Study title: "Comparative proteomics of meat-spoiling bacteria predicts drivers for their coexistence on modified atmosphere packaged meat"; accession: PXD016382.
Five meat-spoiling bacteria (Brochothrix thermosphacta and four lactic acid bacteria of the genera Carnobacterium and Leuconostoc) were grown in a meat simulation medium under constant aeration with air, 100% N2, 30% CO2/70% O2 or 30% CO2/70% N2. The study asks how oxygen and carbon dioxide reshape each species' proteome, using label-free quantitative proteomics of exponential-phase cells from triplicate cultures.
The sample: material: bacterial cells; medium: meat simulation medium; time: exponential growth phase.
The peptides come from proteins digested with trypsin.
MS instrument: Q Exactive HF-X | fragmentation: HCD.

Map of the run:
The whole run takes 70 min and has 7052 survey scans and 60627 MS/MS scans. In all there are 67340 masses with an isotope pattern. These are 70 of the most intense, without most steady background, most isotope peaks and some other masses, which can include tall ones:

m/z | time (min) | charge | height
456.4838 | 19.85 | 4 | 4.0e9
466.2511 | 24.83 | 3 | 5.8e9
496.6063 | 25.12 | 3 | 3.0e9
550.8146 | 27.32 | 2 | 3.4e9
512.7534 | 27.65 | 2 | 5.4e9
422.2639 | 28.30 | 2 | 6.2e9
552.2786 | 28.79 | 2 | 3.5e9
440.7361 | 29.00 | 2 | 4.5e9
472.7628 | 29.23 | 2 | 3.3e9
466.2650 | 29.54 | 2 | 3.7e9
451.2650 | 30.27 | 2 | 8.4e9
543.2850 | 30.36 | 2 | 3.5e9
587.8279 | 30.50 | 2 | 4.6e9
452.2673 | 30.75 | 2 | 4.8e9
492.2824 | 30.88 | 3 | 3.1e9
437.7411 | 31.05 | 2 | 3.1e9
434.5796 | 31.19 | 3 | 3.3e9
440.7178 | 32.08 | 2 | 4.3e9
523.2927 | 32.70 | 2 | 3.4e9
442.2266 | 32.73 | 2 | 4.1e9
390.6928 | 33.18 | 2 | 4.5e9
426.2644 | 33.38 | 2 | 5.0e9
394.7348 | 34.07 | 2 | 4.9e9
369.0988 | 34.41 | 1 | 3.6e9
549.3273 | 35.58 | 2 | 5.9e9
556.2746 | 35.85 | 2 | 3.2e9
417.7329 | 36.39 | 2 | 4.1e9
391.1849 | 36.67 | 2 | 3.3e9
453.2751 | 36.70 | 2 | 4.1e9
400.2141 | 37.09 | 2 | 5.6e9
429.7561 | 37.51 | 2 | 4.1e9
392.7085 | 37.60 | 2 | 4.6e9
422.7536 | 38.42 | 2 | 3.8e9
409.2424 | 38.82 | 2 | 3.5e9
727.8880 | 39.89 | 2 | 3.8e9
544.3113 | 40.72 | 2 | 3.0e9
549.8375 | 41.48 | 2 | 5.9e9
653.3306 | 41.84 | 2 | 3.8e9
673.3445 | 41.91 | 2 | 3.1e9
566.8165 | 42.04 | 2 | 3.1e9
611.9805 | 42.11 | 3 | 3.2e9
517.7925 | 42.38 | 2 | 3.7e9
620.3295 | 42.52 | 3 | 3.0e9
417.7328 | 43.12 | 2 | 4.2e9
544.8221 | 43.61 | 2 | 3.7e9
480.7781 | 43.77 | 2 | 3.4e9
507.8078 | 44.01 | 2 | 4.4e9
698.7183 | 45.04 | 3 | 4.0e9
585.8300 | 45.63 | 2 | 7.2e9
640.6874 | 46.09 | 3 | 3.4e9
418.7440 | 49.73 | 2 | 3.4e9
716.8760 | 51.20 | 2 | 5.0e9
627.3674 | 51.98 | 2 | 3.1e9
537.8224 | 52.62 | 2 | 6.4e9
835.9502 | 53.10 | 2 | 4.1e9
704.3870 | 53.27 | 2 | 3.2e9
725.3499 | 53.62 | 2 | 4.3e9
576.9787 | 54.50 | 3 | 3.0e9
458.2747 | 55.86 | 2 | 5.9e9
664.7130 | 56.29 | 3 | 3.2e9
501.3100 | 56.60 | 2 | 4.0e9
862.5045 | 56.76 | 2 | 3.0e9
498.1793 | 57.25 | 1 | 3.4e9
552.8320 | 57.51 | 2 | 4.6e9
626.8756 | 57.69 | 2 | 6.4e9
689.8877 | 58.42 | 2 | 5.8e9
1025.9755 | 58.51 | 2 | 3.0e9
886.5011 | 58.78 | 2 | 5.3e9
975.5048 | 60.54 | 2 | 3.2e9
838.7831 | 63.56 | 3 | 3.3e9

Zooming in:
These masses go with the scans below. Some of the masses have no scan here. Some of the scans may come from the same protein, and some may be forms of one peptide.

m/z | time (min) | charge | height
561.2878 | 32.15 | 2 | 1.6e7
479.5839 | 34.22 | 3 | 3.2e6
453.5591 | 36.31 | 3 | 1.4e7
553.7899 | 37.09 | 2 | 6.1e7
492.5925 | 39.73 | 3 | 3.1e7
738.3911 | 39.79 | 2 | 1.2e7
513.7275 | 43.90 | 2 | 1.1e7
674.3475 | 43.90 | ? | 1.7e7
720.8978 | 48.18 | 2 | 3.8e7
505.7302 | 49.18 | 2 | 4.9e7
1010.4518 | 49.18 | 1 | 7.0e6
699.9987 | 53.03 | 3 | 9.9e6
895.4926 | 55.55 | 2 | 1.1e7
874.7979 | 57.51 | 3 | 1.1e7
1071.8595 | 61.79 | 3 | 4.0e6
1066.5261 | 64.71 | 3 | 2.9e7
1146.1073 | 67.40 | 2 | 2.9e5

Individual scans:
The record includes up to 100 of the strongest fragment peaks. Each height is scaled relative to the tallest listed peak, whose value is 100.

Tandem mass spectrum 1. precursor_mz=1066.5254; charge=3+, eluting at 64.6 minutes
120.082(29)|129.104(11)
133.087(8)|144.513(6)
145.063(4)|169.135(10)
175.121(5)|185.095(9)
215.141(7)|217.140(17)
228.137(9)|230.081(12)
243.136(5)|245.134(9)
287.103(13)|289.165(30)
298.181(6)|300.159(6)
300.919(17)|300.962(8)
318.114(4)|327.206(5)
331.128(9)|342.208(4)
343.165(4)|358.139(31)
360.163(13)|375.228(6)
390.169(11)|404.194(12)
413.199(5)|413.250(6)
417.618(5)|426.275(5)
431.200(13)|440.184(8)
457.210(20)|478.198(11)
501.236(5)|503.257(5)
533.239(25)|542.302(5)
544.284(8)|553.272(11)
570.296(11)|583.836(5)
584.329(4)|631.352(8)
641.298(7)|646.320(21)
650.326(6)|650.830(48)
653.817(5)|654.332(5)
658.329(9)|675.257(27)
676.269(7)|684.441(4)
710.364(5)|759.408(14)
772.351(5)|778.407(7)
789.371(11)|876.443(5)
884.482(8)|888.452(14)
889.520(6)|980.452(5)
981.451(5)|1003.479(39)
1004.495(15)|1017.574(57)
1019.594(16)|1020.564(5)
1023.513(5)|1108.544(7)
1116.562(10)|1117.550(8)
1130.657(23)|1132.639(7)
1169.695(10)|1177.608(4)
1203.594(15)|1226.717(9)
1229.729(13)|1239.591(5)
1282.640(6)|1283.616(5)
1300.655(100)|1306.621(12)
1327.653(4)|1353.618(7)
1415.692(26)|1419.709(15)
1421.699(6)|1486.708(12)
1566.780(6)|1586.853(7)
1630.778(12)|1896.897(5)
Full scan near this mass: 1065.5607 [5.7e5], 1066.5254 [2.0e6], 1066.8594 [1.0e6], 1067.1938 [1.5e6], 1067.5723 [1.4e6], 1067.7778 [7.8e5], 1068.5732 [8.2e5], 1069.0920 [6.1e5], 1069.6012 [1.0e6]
Assignment: LMDALNMKPYELFGSADPSIDELLEDNR with an M+1 precursor (high)
Fragment matches: 120.082 [F immonium] | 145.063 [internal GS] | 175.121 [y1] | 185.095 [internal PS] | 215.141 [internal EL-CO] | 217.140 [a2] | 228.137 [internal LN] | 230.081 [internal DN] | 243.136 [internal EL] | 245.134 [b2] | 289.165 [y2] | 298.181 [internal PSI] | 300.159 [internal DAL] | 318.114 [internal MDA] | 331.128 [internal GSAD] | 360.163 [b3] | 390.169 [internal PYE] | 404.194 [y3] | 431.200 [b4] | 503.257 [internal PYEL] | 533.239 [y4] | 544.284 [b5] | 553.272 [internal YELF] | 641.298 [b6-NH3] | 646.320 [y5] | 650.326 [internal PYELF] | 650.830 [y11^2] | 653.817 [b11^2] | 658.329 [b6] | 710.364 [b12^2] | 759.408 [y6] | 772.351 [b7-NH3] | 789.371 [b7] | 888.452 [y7] | 1003.479 [y8] | 1116.562 [y9] | 1203.594 [y10] | 1282.640 [y11-H2O] | 1283.616 [y11-NH3] | 1300.655 [y11] | 1306.621 [b11] | 1415.692 [y12] | 1419.709 [b12] | 1486.708 [y13] | 1566.780 [b13] | 1630.778 [y15] | 1896.897 [b17]

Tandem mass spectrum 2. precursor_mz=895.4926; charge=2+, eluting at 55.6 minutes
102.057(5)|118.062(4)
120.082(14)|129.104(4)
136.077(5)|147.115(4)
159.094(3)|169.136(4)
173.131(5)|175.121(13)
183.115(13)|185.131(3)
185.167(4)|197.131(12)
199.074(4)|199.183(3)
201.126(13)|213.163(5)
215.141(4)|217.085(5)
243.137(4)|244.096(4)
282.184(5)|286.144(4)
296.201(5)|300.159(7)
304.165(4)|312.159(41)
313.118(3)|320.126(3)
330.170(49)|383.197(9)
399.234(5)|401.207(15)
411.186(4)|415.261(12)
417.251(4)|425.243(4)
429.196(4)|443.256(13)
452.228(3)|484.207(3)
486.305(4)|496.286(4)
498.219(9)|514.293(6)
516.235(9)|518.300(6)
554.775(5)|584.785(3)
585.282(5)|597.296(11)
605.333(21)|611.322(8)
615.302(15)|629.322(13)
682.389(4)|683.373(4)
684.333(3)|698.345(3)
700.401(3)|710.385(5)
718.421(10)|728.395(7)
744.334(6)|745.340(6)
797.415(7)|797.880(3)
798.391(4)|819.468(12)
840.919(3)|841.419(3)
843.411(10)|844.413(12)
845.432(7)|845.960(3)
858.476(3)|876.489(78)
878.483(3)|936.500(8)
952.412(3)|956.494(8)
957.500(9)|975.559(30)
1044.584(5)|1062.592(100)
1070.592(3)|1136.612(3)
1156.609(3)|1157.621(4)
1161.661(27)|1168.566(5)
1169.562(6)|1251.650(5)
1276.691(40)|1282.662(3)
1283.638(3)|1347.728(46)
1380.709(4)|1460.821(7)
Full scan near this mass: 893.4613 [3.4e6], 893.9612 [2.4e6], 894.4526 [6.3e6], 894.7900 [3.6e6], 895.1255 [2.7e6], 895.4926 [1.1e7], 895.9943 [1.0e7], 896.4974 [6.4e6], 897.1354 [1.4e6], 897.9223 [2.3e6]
Assignment: LSEIADVSVGTISTLER (high)
Fragment matches: 102.057 [E immonium] | 173.131 [a2] | 175.121 [y1] | 183.115 [b2-H2O] | 185.131 [internal IA] | 197.131 [internal TI-H2O] | 199.074 [internal SE-H2O] | 201.126 [b2] | 215.141 [internal TI] | 217.085 [internal SE] | 243.137 [internal EI] | 286.144 [internal ADV] | 300.159 [internal IAD] | 304.165 [y2] | 312.159 [b3-H2O] | 330.170 [b3] | 401.207 [internal SEIA] | 415.261 [a4] | 417.251 [y3] | 425.243 [b4-H2O] | 443.256 [b4] | 496.286 [b5-H2O] | 514.293 [b5] | 518.300 [y4] | 605.333 [y5] | 629.322 [b6] | 700.401 [y6-H2O] | 710.385 [b7-H2O] | 718.421 [y6] | 728.395 [b7] | 797.415 [b8-H2O] | 819.468 [y7] | 858.476 [y8-H2O] | 876.489 [y8] | 975.559 [y9] | 1044.584 [y10-H2O] | 1062.592 [y10] | 1161.661 [y11] | 1276.691 [y12] | 1347.728 [y13] | 1460.821 [y14]
Apparently also in the isolation window: LPEREELDADINESLIVEYYNR/3 at m/z 894.12, with 452.228 [y3] | 843.411 [y6] | 956.494 [y7] | 1156.609 [y9] | 1168.566 [b10]

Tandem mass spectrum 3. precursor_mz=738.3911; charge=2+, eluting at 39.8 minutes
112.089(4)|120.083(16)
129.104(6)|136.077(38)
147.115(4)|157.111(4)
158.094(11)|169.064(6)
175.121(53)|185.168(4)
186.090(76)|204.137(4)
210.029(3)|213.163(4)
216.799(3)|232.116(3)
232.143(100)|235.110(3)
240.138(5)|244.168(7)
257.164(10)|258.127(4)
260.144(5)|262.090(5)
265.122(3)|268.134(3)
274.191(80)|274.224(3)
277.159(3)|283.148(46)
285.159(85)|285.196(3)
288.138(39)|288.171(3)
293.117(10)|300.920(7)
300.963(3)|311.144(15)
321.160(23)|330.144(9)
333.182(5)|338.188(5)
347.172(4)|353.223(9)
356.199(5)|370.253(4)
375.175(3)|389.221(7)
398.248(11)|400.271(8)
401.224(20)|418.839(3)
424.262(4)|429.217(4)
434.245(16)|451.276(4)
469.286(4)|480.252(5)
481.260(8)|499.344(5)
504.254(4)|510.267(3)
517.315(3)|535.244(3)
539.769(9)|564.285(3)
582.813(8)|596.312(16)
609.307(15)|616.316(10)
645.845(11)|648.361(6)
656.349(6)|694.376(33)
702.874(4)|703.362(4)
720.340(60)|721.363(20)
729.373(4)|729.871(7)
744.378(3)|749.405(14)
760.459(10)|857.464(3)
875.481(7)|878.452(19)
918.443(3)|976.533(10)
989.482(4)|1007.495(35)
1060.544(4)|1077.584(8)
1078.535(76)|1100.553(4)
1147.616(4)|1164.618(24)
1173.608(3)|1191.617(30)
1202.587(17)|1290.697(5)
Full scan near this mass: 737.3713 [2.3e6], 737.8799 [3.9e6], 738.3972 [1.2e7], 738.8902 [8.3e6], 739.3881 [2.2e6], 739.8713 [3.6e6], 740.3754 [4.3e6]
Assignment: ANVIAEETMKDVR (high)
Fragment matches: 112.089 [R-NH3 immonium] | 157.111 [y1-H2O] | 158.094 [a2] | 169.064 [b2-NH3] | 175.121 [y1] | 185.168 [internal VI-CO] | 186.090 [b2] | 213.163 [internal VI] | 257.164 [a3] | 260.144 [internal MK] | 268.134 [b3-NH3] | 274.191 [y2] | 285.159 [b3] | 375.175 [internal MKD] | 389.221 [y3] | 398.248 [b4] | 451.276 [b5-H2O] | 469.286 [b5] | 504.254 [y8^2] | 517.315 [y4] | 539.769 [y9^2] | 596.312 [y10^2] | 645.845 [y11^2] | 648.361 [y5] | 702.874 [y12^2] | 729.871 [parent-NH3^2] | 749.405 [y6] | 878.452 [y7] | 989.482 [y8-H2O] | 1007.495 [y8] | 1078.535 [y9] | 1173.608 [y10-H2O] | 1191.617 [y10] | 1202.587 [b11] | 1290.697 [y11]
Apparently also in the isolation window: YFSTTDNFVRPK/2 at m/z 737.88, with 147.115 [y1] | 244.168 [y2] | 311.144 [b2] | 400.271 [y3] | 499.344 [y4] | 760.459 [y6] | 875.481 [y7] | 976.533 [y8] | 1077.584 [y9] | 1164.618 [y10]

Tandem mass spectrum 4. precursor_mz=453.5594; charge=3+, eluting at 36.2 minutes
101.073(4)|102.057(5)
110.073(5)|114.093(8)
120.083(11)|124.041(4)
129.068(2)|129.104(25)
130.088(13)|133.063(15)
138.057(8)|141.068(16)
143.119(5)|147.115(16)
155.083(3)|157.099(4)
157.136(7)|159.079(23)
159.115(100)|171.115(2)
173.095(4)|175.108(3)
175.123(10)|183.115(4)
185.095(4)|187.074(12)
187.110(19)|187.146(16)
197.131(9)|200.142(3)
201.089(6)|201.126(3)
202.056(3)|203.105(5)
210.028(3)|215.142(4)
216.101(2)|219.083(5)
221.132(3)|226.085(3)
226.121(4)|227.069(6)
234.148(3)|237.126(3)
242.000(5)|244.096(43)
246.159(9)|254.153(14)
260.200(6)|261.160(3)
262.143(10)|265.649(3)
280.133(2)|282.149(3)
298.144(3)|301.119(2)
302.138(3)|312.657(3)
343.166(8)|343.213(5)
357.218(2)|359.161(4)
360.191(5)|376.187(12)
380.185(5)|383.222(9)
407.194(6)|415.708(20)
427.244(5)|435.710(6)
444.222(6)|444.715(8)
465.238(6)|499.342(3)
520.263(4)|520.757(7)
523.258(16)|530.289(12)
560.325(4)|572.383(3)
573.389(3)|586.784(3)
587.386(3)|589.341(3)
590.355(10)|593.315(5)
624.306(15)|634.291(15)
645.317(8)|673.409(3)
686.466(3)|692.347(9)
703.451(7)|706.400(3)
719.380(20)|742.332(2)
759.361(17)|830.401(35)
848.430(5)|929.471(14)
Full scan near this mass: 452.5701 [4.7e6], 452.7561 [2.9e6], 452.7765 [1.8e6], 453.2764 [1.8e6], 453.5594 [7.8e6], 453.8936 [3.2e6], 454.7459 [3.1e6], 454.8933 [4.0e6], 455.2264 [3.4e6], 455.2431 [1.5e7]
Assignment: SVDQVANDFHAR (high)
Fragment matches: 101.073 [Q immonium] | 110.073 [H immonium] | 120.083 [F immonium] | 159.115 [a2] | 175.123 [y1] | 187.110 [b2] | 246.159 [y2] | 265.649 [y4^2] | 301.119 [internal AND] | 302.138 [b3] | 343.166 [internal VDQ] | 380.185 [y6^2] | 383.222 [y3] | 407.194 [y7-NH3^2] | 415.708 [y7^2] | 465.238 [y8^2] | 520.263 [y9-H2O^2] | 520.757 [y9-NH3^2] | 530.289 [y4] | 586.784 [y10^2] | 645.317 [y5] | 742.332 [y6-NH3] | 759.361 [y6] | 830.401 [y7] | 929.471 [y8]

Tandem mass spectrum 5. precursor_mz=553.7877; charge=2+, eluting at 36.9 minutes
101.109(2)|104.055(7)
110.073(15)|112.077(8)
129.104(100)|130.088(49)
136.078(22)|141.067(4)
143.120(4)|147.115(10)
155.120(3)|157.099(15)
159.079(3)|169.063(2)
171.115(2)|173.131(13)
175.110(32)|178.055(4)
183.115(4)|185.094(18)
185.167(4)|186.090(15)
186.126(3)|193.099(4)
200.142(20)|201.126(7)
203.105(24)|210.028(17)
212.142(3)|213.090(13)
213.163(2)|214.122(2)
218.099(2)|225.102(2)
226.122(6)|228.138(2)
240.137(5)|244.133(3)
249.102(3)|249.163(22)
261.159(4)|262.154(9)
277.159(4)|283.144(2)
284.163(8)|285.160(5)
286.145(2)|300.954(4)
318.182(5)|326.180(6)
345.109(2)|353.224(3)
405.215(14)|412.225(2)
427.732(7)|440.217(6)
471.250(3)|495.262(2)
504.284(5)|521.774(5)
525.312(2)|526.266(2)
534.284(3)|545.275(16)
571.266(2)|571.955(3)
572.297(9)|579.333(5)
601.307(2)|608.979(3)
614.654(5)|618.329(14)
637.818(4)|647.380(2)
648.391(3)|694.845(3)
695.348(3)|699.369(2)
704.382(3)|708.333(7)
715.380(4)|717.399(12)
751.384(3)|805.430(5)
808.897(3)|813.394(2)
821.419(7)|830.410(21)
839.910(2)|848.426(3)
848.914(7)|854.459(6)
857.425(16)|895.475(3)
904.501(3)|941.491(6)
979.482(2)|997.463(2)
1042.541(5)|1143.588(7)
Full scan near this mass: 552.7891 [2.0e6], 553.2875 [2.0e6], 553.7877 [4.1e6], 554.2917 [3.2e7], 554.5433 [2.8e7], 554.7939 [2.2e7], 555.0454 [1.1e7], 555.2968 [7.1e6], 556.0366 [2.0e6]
Assignment: ANVIAEETMK with an M+1 precursor (low)
Fragment matches: 101.109 [K immonium] | 104.055 [M immonium] | 129.104 [y1-H2O] | 130.088 [y1-NH3] | 147.115 [y1] | 169.063 [b2-NH3] | 186.090 [b2] | 285.160 [b3] | 708.333 [y6] | 821.419 [y7]

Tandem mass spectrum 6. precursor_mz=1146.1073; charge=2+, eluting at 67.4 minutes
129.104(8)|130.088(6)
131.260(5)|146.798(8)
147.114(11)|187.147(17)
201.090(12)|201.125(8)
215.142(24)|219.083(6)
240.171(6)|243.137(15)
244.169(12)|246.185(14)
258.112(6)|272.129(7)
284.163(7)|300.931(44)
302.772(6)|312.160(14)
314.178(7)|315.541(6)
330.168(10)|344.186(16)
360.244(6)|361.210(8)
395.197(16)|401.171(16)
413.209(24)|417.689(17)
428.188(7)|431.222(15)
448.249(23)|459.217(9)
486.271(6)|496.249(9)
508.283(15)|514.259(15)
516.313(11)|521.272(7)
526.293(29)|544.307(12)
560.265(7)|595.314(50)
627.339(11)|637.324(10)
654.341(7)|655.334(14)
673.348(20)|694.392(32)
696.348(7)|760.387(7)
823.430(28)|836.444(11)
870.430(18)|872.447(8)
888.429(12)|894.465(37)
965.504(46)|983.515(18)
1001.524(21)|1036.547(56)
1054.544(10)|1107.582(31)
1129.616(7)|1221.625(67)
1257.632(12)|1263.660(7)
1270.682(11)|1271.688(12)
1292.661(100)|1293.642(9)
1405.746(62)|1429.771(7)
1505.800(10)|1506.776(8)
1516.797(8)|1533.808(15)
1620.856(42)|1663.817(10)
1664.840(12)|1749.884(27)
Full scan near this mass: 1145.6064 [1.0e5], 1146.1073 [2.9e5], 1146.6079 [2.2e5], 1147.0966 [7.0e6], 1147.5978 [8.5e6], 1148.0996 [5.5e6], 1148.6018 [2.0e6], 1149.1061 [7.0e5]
Assignment: none found

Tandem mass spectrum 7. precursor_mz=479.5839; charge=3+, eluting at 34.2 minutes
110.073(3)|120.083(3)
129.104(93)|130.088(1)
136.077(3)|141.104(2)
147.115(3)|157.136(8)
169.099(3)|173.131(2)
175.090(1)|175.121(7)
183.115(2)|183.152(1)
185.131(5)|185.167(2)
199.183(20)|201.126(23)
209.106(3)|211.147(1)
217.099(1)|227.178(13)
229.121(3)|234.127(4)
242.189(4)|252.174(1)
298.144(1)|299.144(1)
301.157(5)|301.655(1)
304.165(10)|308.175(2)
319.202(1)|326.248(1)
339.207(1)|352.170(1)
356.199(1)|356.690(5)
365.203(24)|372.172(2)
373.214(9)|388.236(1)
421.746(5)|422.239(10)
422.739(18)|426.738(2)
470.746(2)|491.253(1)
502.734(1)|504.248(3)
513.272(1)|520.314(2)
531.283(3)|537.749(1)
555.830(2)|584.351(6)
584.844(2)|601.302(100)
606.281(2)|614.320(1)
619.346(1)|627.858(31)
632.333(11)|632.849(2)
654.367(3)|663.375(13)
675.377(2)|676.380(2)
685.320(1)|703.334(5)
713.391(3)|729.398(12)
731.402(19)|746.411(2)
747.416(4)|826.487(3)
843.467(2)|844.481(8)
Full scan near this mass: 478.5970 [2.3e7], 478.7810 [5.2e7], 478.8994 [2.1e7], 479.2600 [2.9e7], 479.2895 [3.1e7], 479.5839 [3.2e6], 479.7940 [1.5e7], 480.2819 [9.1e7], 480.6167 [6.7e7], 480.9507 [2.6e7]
Assignment: unidentified

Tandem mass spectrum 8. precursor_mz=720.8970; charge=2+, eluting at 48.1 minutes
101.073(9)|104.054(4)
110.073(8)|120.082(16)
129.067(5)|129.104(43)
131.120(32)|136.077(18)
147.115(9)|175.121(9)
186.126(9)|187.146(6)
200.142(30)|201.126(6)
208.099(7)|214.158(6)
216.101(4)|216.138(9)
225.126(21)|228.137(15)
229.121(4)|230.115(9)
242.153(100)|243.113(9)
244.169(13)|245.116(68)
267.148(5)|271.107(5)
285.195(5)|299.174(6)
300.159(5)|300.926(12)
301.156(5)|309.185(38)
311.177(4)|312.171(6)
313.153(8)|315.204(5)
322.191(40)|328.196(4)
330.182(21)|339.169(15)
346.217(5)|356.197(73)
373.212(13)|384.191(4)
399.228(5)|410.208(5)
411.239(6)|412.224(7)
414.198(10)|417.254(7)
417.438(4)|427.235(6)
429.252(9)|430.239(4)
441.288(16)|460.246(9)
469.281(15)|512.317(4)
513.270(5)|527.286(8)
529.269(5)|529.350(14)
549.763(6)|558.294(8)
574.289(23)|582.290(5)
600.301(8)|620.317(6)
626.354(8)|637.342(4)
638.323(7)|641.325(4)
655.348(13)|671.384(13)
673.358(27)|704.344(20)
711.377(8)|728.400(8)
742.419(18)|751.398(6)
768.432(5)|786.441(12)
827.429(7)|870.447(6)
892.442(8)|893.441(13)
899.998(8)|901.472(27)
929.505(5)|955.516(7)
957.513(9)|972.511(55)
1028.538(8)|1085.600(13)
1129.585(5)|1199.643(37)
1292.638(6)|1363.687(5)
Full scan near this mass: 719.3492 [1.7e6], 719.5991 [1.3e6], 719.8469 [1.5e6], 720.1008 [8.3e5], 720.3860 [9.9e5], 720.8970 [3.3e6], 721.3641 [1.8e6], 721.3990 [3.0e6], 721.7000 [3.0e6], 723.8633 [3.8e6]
Assignment: LQNIADIVNSKPE (high)
Fragment matches: 101.073 [Q immonium] | 200.142 [internal NI-CO] | 201.126 [internal DI-CO] | 214.158 [a2] | 216.138 [internal SK] | 225.126 [b2-NH3] | 228.137 [internal NI] | 229.121 [internal DI] | 242.153 [b2] | 243.113 [internal QN] | 245.116 [y2] | 299.174 [internal NIA] | 300.159 [internal IAD] | 301.156 [internal VNS] | 312.171 [internal NSK-H2O] | 330.182 [internal NSK] | 339.169 [b3-NH3] | 356.197 [b3] | 373.212 [y3] | 399.228 [internal ADIV] | 427.235 [internal QNIA] | 429.252 [internal VNSK] | 441.288 [a4] | 460.246 [y4] | 469.281 [b4] | 574.289 [y5] | 637.342 [b6-H2O] | 638.323 [b6-NH3] | 655.348 [b6] | 673.358 [y6] | 768.432 [b7] | 786.441 [y7] | 901.472 [y8] | 972.511 [y9] | 1085.600 [y10] | 1199.643 [y11]
Apparently also in the isolation window: AGTMTTVHAYTASQALQDAPK/3 at m/z 721.37, with 129.067 [b2] | 147.115 [y1] | 230.115 [b3] | 244.169 [y2] | 315.204 [y3] | 558.294 [y5] | 671.384 [y6] | 742.419 [y7] | 957.513 [y9]

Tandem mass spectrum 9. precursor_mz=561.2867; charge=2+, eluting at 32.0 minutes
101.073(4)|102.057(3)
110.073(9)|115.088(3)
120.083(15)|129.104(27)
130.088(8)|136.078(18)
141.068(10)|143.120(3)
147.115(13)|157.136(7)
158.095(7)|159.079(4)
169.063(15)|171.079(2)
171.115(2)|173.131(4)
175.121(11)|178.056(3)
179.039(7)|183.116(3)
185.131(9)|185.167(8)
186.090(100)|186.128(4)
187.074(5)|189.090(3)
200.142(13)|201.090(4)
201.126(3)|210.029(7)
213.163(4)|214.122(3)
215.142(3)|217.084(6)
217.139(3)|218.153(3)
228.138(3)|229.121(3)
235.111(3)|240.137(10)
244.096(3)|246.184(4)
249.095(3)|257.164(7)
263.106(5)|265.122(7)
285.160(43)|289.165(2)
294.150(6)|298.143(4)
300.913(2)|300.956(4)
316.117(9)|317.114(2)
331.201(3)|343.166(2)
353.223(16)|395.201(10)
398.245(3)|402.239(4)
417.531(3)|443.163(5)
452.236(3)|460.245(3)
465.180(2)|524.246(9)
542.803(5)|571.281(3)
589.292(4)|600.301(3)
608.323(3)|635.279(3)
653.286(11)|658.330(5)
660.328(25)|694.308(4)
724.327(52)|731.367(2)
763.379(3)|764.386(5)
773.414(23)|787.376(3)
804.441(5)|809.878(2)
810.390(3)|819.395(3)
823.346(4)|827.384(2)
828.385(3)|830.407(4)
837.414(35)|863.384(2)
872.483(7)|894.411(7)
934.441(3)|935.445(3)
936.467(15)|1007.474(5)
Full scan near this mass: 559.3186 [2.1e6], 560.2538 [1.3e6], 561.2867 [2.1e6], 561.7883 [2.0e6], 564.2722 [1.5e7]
Relative to scan 3, the neutral mass is about 354.21 Da lighter. Recurring here: scan 3's b2, b3 and b4. Moved by the same mass: scan 3's y5 to 294.150 (y2 here), y6 to 395.201 (y3 here), y7 to 524.246 (y4 here), y8 to 653.286 (y5 here), y9 to 724.327 (y6 here).
Assignment: ANVIAEETM[Oxidation]K (high)
Fragment matches: 102.057 [E immonium] | 129.104 [y1-H2O] | 130.088 [y1-NH3] | 147.115 [y1] | 157.136 [internal IA-CO] | 158.095 [a2] | 169.063 [b2-NH3] | 185.131 [internal IA] | 185.167 [internal VI-CO] | 186.090 [b2] | 186.128 [internal NV-CO] | 201.090 [internal AE] | 213.163 [internal VI] | 214.122 [internal NV] | 249.095 [internal TM[Oxidation]] | 257.164 [a3] | 285.160 [b3] | 294.150 [y2] | 331.201 [y3-CH4SO] | 395.201 [y3] | 398.245 [b4] | 460.245 [y4-CH4SO] | 524.246 [y4] | 589.292 [y5-CH4SO] | 635.279 [y5-H2O] | 653.286 [y5] | 660.328 [y6-CH4SO] | 724.327 [y6] | 773.414 [y7-CH4SO] | 819.395 [y7-H2O] | 837.414 [y7] | 872.483 [y8-CH4SO]

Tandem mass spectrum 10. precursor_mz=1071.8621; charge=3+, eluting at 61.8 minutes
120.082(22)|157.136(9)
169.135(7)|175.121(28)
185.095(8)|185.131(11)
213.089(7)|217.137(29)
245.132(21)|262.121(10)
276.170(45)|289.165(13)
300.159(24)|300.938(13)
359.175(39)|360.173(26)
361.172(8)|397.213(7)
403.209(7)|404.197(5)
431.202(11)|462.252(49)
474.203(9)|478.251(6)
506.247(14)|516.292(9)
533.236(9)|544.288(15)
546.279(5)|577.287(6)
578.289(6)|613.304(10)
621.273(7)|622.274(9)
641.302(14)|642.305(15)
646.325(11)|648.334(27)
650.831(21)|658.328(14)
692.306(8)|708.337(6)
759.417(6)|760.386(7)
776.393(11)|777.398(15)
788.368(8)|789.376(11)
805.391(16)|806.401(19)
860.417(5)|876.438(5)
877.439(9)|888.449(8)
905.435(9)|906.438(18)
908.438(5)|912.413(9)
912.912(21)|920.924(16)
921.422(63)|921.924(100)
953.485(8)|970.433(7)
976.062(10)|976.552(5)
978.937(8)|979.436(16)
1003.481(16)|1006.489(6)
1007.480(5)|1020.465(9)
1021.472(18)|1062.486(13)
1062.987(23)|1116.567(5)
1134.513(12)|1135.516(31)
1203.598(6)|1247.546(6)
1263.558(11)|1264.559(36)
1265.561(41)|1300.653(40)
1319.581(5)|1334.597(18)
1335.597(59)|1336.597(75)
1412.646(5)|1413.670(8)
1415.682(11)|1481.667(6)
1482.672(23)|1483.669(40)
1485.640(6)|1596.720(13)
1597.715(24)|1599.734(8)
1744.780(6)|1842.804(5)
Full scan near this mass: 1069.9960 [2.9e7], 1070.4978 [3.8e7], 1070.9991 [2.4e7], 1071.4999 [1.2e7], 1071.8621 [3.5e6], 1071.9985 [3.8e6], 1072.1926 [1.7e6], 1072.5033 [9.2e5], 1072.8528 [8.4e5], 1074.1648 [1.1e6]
Assignment: LMDALNM[Oxidation]KPYELFGSADPSIDELLEDNR with an M+1 precursor (medium) or LMDALNMKP[Oxidation]YELFGSADPSIDELLEDNR with an M+1 precursor (very low)
Localization is not certain.
Fragment matches, taking the likeliest candidate: 120.082 [F immonium] | 175.121 [y1] | 217.137 [a2] | 245.132 [b2] | 289.165 [y2] | 404.197 [y3] | 431.202 [b4] | 516.292 [a5] | 533.236 [y4] | 544.288 [b5] | 641.302 [b6-NH3] | 642.305 [b6-NH3 M+1] | 646.325 [y5] | 650.831 [y11^2] | 658.328 [b6] | 708.337 [y12^2] | 759.417 [y6] | 888.449 [y7] | 1003.481 [y8] | 1116.567 [y9] | 1203.598 [y10] | 1300.653 [y11] | 1415.682 [y12]

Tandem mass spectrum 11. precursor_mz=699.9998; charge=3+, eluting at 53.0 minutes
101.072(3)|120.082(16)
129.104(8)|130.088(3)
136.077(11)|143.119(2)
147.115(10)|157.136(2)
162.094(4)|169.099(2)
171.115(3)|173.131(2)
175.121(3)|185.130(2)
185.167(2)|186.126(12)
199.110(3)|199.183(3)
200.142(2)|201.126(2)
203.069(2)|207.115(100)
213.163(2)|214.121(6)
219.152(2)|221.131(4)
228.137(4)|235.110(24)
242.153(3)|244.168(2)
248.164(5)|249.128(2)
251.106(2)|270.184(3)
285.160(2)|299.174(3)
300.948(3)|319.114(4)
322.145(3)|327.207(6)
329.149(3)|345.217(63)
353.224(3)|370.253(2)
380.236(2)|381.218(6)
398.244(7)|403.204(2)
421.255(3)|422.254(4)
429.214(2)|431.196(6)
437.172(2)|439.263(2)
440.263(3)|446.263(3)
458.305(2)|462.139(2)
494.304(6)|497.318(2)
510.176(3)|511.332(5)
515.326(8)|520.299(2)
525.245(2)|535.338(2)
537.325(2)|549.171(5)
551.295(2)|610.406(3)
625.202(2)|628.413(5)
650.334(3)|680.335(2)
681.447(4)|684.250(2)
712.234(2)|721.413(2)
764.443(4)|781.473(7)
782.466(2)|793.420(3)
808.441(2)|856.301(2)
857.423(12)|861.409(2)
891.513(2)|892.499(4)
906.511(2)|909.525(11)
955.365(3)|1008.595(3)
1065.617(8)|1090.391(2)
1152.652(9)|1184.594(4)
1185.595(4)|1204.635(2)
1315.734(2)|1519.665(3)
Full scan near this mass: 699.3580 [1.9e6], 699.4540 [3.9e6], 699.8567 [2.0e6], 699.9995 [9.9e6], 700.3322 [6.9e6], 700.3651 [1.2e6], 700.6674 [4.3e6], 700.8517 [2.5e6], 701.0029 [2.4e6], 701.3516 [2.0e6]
Assignment: no reliable match

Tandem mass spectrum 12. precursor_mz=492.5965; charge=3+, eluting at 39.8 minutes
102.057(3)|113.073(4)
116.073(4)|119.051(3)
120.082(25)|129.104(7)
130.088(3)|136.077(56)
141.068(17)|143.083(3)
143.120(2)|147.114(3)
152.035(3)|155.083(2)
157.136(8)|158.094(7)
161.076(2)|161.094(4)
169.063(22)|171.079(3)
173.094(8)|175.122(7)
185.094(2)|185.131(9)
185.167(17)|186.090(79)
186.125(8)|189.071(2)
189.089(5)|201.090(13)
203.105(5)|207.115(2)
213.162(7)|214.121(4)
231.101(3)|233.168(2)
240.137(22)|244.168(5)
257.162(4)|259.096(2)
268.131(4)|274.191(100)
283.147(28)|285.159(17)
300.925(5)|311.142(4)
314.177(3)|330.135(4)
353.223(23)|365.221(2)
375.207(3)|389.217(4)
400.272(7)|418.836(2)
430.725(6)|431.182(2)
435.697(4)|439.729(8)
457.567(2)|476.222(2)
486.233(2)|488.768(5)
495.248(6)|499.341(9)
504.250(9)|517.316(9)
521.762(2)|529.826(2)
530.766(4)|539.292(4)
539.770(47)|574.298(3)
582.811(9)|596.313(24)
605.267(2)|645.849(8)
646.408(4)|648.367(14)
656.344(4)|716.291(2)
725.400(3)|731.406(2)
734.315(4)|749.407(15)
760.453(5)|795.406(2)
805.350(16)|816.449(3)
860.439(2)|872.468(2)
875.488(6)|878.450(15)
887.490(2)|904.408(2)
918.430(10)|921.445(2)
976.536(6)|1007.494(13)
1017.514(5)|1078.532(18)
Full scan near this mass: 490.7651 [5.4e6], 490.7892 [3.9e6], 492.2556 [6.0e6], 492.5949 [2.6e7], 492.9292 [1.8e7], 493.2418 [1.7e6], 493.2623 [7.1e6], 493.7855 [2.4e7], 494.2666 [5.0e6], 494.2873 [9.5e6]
The same neutral mass as scan 3, in a different charge state and at about the same time. Shared peaks include scan 3's y6, y7, y8, y8^2, y9, y9^2, y10^2 and y11^2.
Assignment: ANVIAEETMKDVR (high)
Fragment matches: 102.057 [E immonium] | 157.136 [internal IA-CO] | 158.094 [a2] | 169.063 [b2-NH3] | 173.094 [internal AE-CO] | 175.122 [y1] | 185.131 [internal IA] | 185.167 [internal VI-CO] | 186.090 [b2] | 186.125 [internal NV-CO] | 201.090 [internal AE] | 203.105 [internal ET-CO] | 213.162 [internal VI] | 214.121 [internal NV] | 231.101 [internal ET] | 257.162 [a3] | 259.096 [internal EE] | 268.131 [b3-NH3] | 274.191 [y2] | 285.159 [b3] | 314.177 [internal IAE] | 330.135 [internal AEE] | 375.207 [y6^2] | 389.217 [y3] | 430.725 [y7-H2O^2] | 431.182 [internal AEET] | 439.729 [y7^2] | 476.222 [internal TMKD] | 495.248 [y8-H2O^2] | 504.250 [y8^2] | 517.316 [y4] | 530.766 [y9-H2O^2] | 539.770 [y9^2] | 596.313 [y10^2] | 645.849 [y11^2] | 749.407 [y6] | 860.439 [y7-H2O] | 878.450 [y7] | 1007.494 [y8] | 1078.532 [y9]
Apparently also in the isolation window: YFSTTDNFVRPK/3 at m/z 492.26, with 147.114 [y1] | 244.168 [y2] | 311.142 [b2] | 400.272 [y3] | 499.341 [y4] | 646.408 [y5] | 760.453 [y6] | 875.488 [y7] | 976.536 [y8]

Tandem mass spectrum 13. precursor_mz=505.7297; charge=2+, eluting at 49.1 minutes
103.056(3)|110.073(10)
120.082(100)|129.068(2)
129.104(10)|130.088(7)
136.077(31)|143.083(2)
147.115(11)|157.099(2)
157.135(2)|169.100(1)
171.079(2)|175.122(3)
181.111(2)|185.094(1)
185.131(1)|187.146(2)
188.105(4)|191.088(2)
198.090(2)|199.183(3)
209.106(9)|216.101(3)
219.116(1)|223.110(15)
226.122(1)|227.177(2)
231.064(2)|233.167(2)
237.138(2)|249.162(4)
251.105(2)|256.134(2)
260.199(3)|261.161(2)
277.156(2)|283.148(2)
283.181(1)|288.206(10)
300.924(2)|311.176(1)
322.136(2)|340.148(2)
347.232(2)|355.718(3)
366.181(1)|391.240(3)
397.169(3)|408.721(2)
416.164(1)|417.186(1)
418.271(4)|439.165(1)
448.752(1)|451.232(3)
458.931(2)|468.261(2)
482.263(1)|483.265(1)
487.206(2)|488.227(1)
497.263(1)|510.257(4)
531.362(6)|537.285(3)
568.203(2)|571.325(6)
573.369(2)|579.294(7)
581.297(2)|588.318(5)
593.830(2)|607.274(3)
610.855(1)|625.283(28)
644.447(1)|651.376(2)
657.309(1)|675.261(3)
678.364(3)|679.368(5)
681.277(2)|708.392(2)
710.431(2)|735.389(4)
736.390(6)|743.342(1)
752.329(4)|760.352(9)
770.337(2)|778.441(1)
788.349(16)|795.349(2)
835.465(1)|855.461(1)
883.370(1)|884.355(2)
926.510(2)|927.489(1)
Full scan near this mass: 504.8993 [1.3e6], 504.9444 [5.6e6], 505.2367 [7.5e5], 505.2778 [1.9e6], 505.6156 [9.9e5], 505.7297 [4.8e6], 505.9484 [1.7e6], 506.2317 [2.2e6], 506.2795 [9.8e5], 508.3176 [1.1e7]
Assignment: HAMGIDYFG (high)
Fragment matches: 110.073 [H immonium] | 120.082 [F immonium] | 136.077 [Y immonium] | 181.111 [a2] | 209.106 [b2] | 223.110 [y2] | 322.136 [b3-H2O] | 340.148 [b3] | 397.169 [b4] | 417.186 [internal MGID] | 482.263 [a5] | 510.257 [b5] | 607.274 [b6-H2O] | 625.283 [b6] | 760.352 [a7] | 770.337 [b7-H2O] | 788.349 [b7]

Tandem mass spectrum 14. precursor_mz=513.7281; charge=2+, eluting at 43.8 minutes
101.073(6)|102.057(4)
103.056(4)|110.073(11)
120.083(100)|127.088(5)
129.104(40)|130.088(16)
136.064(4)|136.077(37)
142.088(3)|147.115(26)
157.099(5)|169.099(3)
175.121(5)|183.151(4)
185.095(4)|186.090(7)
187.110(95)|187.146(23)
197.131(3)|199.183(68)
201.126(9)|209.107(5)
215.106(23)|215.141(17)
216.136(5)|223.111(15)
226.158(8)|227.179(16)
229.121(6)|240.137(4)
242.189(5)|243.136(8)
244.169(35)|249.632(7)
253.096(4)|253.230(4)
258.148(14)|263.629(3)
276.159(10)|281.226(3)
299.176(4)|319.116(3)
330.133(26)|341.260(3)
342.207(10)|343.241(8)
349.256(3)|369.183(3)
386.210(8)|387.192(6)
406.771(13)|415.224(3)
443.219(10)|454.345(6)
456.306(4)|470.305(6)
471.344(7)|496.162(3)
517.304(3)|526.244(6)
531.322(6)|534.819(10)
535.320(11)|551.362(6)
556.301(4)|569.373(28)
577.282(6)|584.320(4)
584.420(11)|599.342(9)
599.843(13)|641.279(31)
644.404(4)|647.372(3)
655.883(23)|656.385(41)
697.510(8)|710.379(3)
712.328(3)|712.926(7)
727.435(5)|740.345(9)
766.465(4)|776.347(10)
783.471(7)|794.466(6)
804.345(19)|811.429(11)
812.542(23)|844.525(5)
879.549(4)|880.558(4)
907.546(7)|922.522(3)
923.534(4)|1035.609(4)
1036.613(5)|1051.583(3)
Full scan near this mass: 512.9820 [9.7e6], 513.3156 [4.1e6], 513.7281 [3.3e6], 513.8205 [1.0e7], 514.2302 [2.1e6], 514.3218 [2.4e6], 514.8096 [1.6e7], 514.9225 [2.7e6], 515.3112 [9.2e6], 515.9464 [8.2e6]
Against scan 13, the neutral mass is about 16.00 Da heavier. Recurring here: scan 13's b2 and y2. Shifted by that mass: that scan's b6 to 641.279, b7 to 804.345.
Assignment: HAM[Oxidation]GIDYFG (high)
Fragment matches: 110.073 [H immonium] | 120.083 [F immonium] | 136.077 [Y immonium] | 209.107 [b2] | 223.111 [y2] | 263.629 [b5^2] | 577.282 [b6-CH4SO] | 641.279 [b6] | 740.345 [b7-CH4SO] | 776.347 [a7] | 804.345 [b7]
Apparently also in the isolation window: DVDLIKVPK/2 at m/z 513.82, with 147.115 [y1] | 215.106 [b2] | 244.169 [y2] | 330.133 [b3] | 343.241 [y3] | 443.219 [b4] | 556.301 [b5] | 584.420 [y5] | 697.510 [y6] | 783.471 [b7]

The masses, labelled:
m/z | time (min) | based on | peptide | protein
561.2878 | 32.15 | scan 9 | ANVIAEETM[Oxidation]K | trpS
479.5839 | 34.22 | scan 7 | no label | -
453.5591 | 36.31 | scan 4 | SVDQVANDFHAR | truA
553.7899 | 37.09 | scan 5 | ANVIAEETMK with an M+1 precursor (uncertain) | trpS, if the peptide is right
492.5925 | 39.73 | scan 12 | ANVIAEETMKDVR | trpS
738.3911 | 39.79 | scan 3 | ANVIAEETMKDVR | trpS
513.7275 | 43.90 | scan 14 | HAM[Oxidation]GIDYFG | trpS
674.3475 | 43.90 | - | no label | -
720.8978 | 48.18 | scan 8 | LQNIADIVNSKPE | Helix-turn-helix transcriptional regulator (A0AB35G171)
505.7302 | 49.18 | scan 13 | HAMGIDYFG | trpS
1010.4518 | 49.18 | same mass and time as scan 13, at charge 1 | HAMGIDYFG | trpS
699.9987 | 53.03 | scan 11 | no label | -
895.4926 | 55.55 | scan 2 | LSEIADVSVGTISTLER | Helix-turn-helix transcriptional regulator (A0AB35G171)
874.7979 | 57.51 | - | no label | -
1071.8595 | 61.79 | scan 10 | LMDALNM[Oxidation]KPYELFGSADPSIDELLEDNR with an M+1 precursor (site uncertain) | Helix-turn-helix transcriptional regulator (A0AB35G171)
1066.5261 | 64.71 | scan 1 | LMDALNMKPYELFGSADPSIDELLEDNR with an M+1 precursor | Helix-turn-helix transcriptional regulator (A0AB35G171)
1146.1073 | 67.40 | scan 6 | no label | -

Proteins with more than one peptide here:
- Scans 1, 2, 8 and 10: 3 peptides of Helix-turn-helix transcriptional regulator (KII88_07270, A0AB35G171). These scans cover residues 6-22, 36-63 and 69-81 of its 81 residues.
- Scans 3, 9, 12, 13 and 14: 3 peptides of Tryptophan--tRNA ligase (trpS, A0AB35G172). These scans cover residues 317-338 of its 338 residues. Scan 5 may belong here too.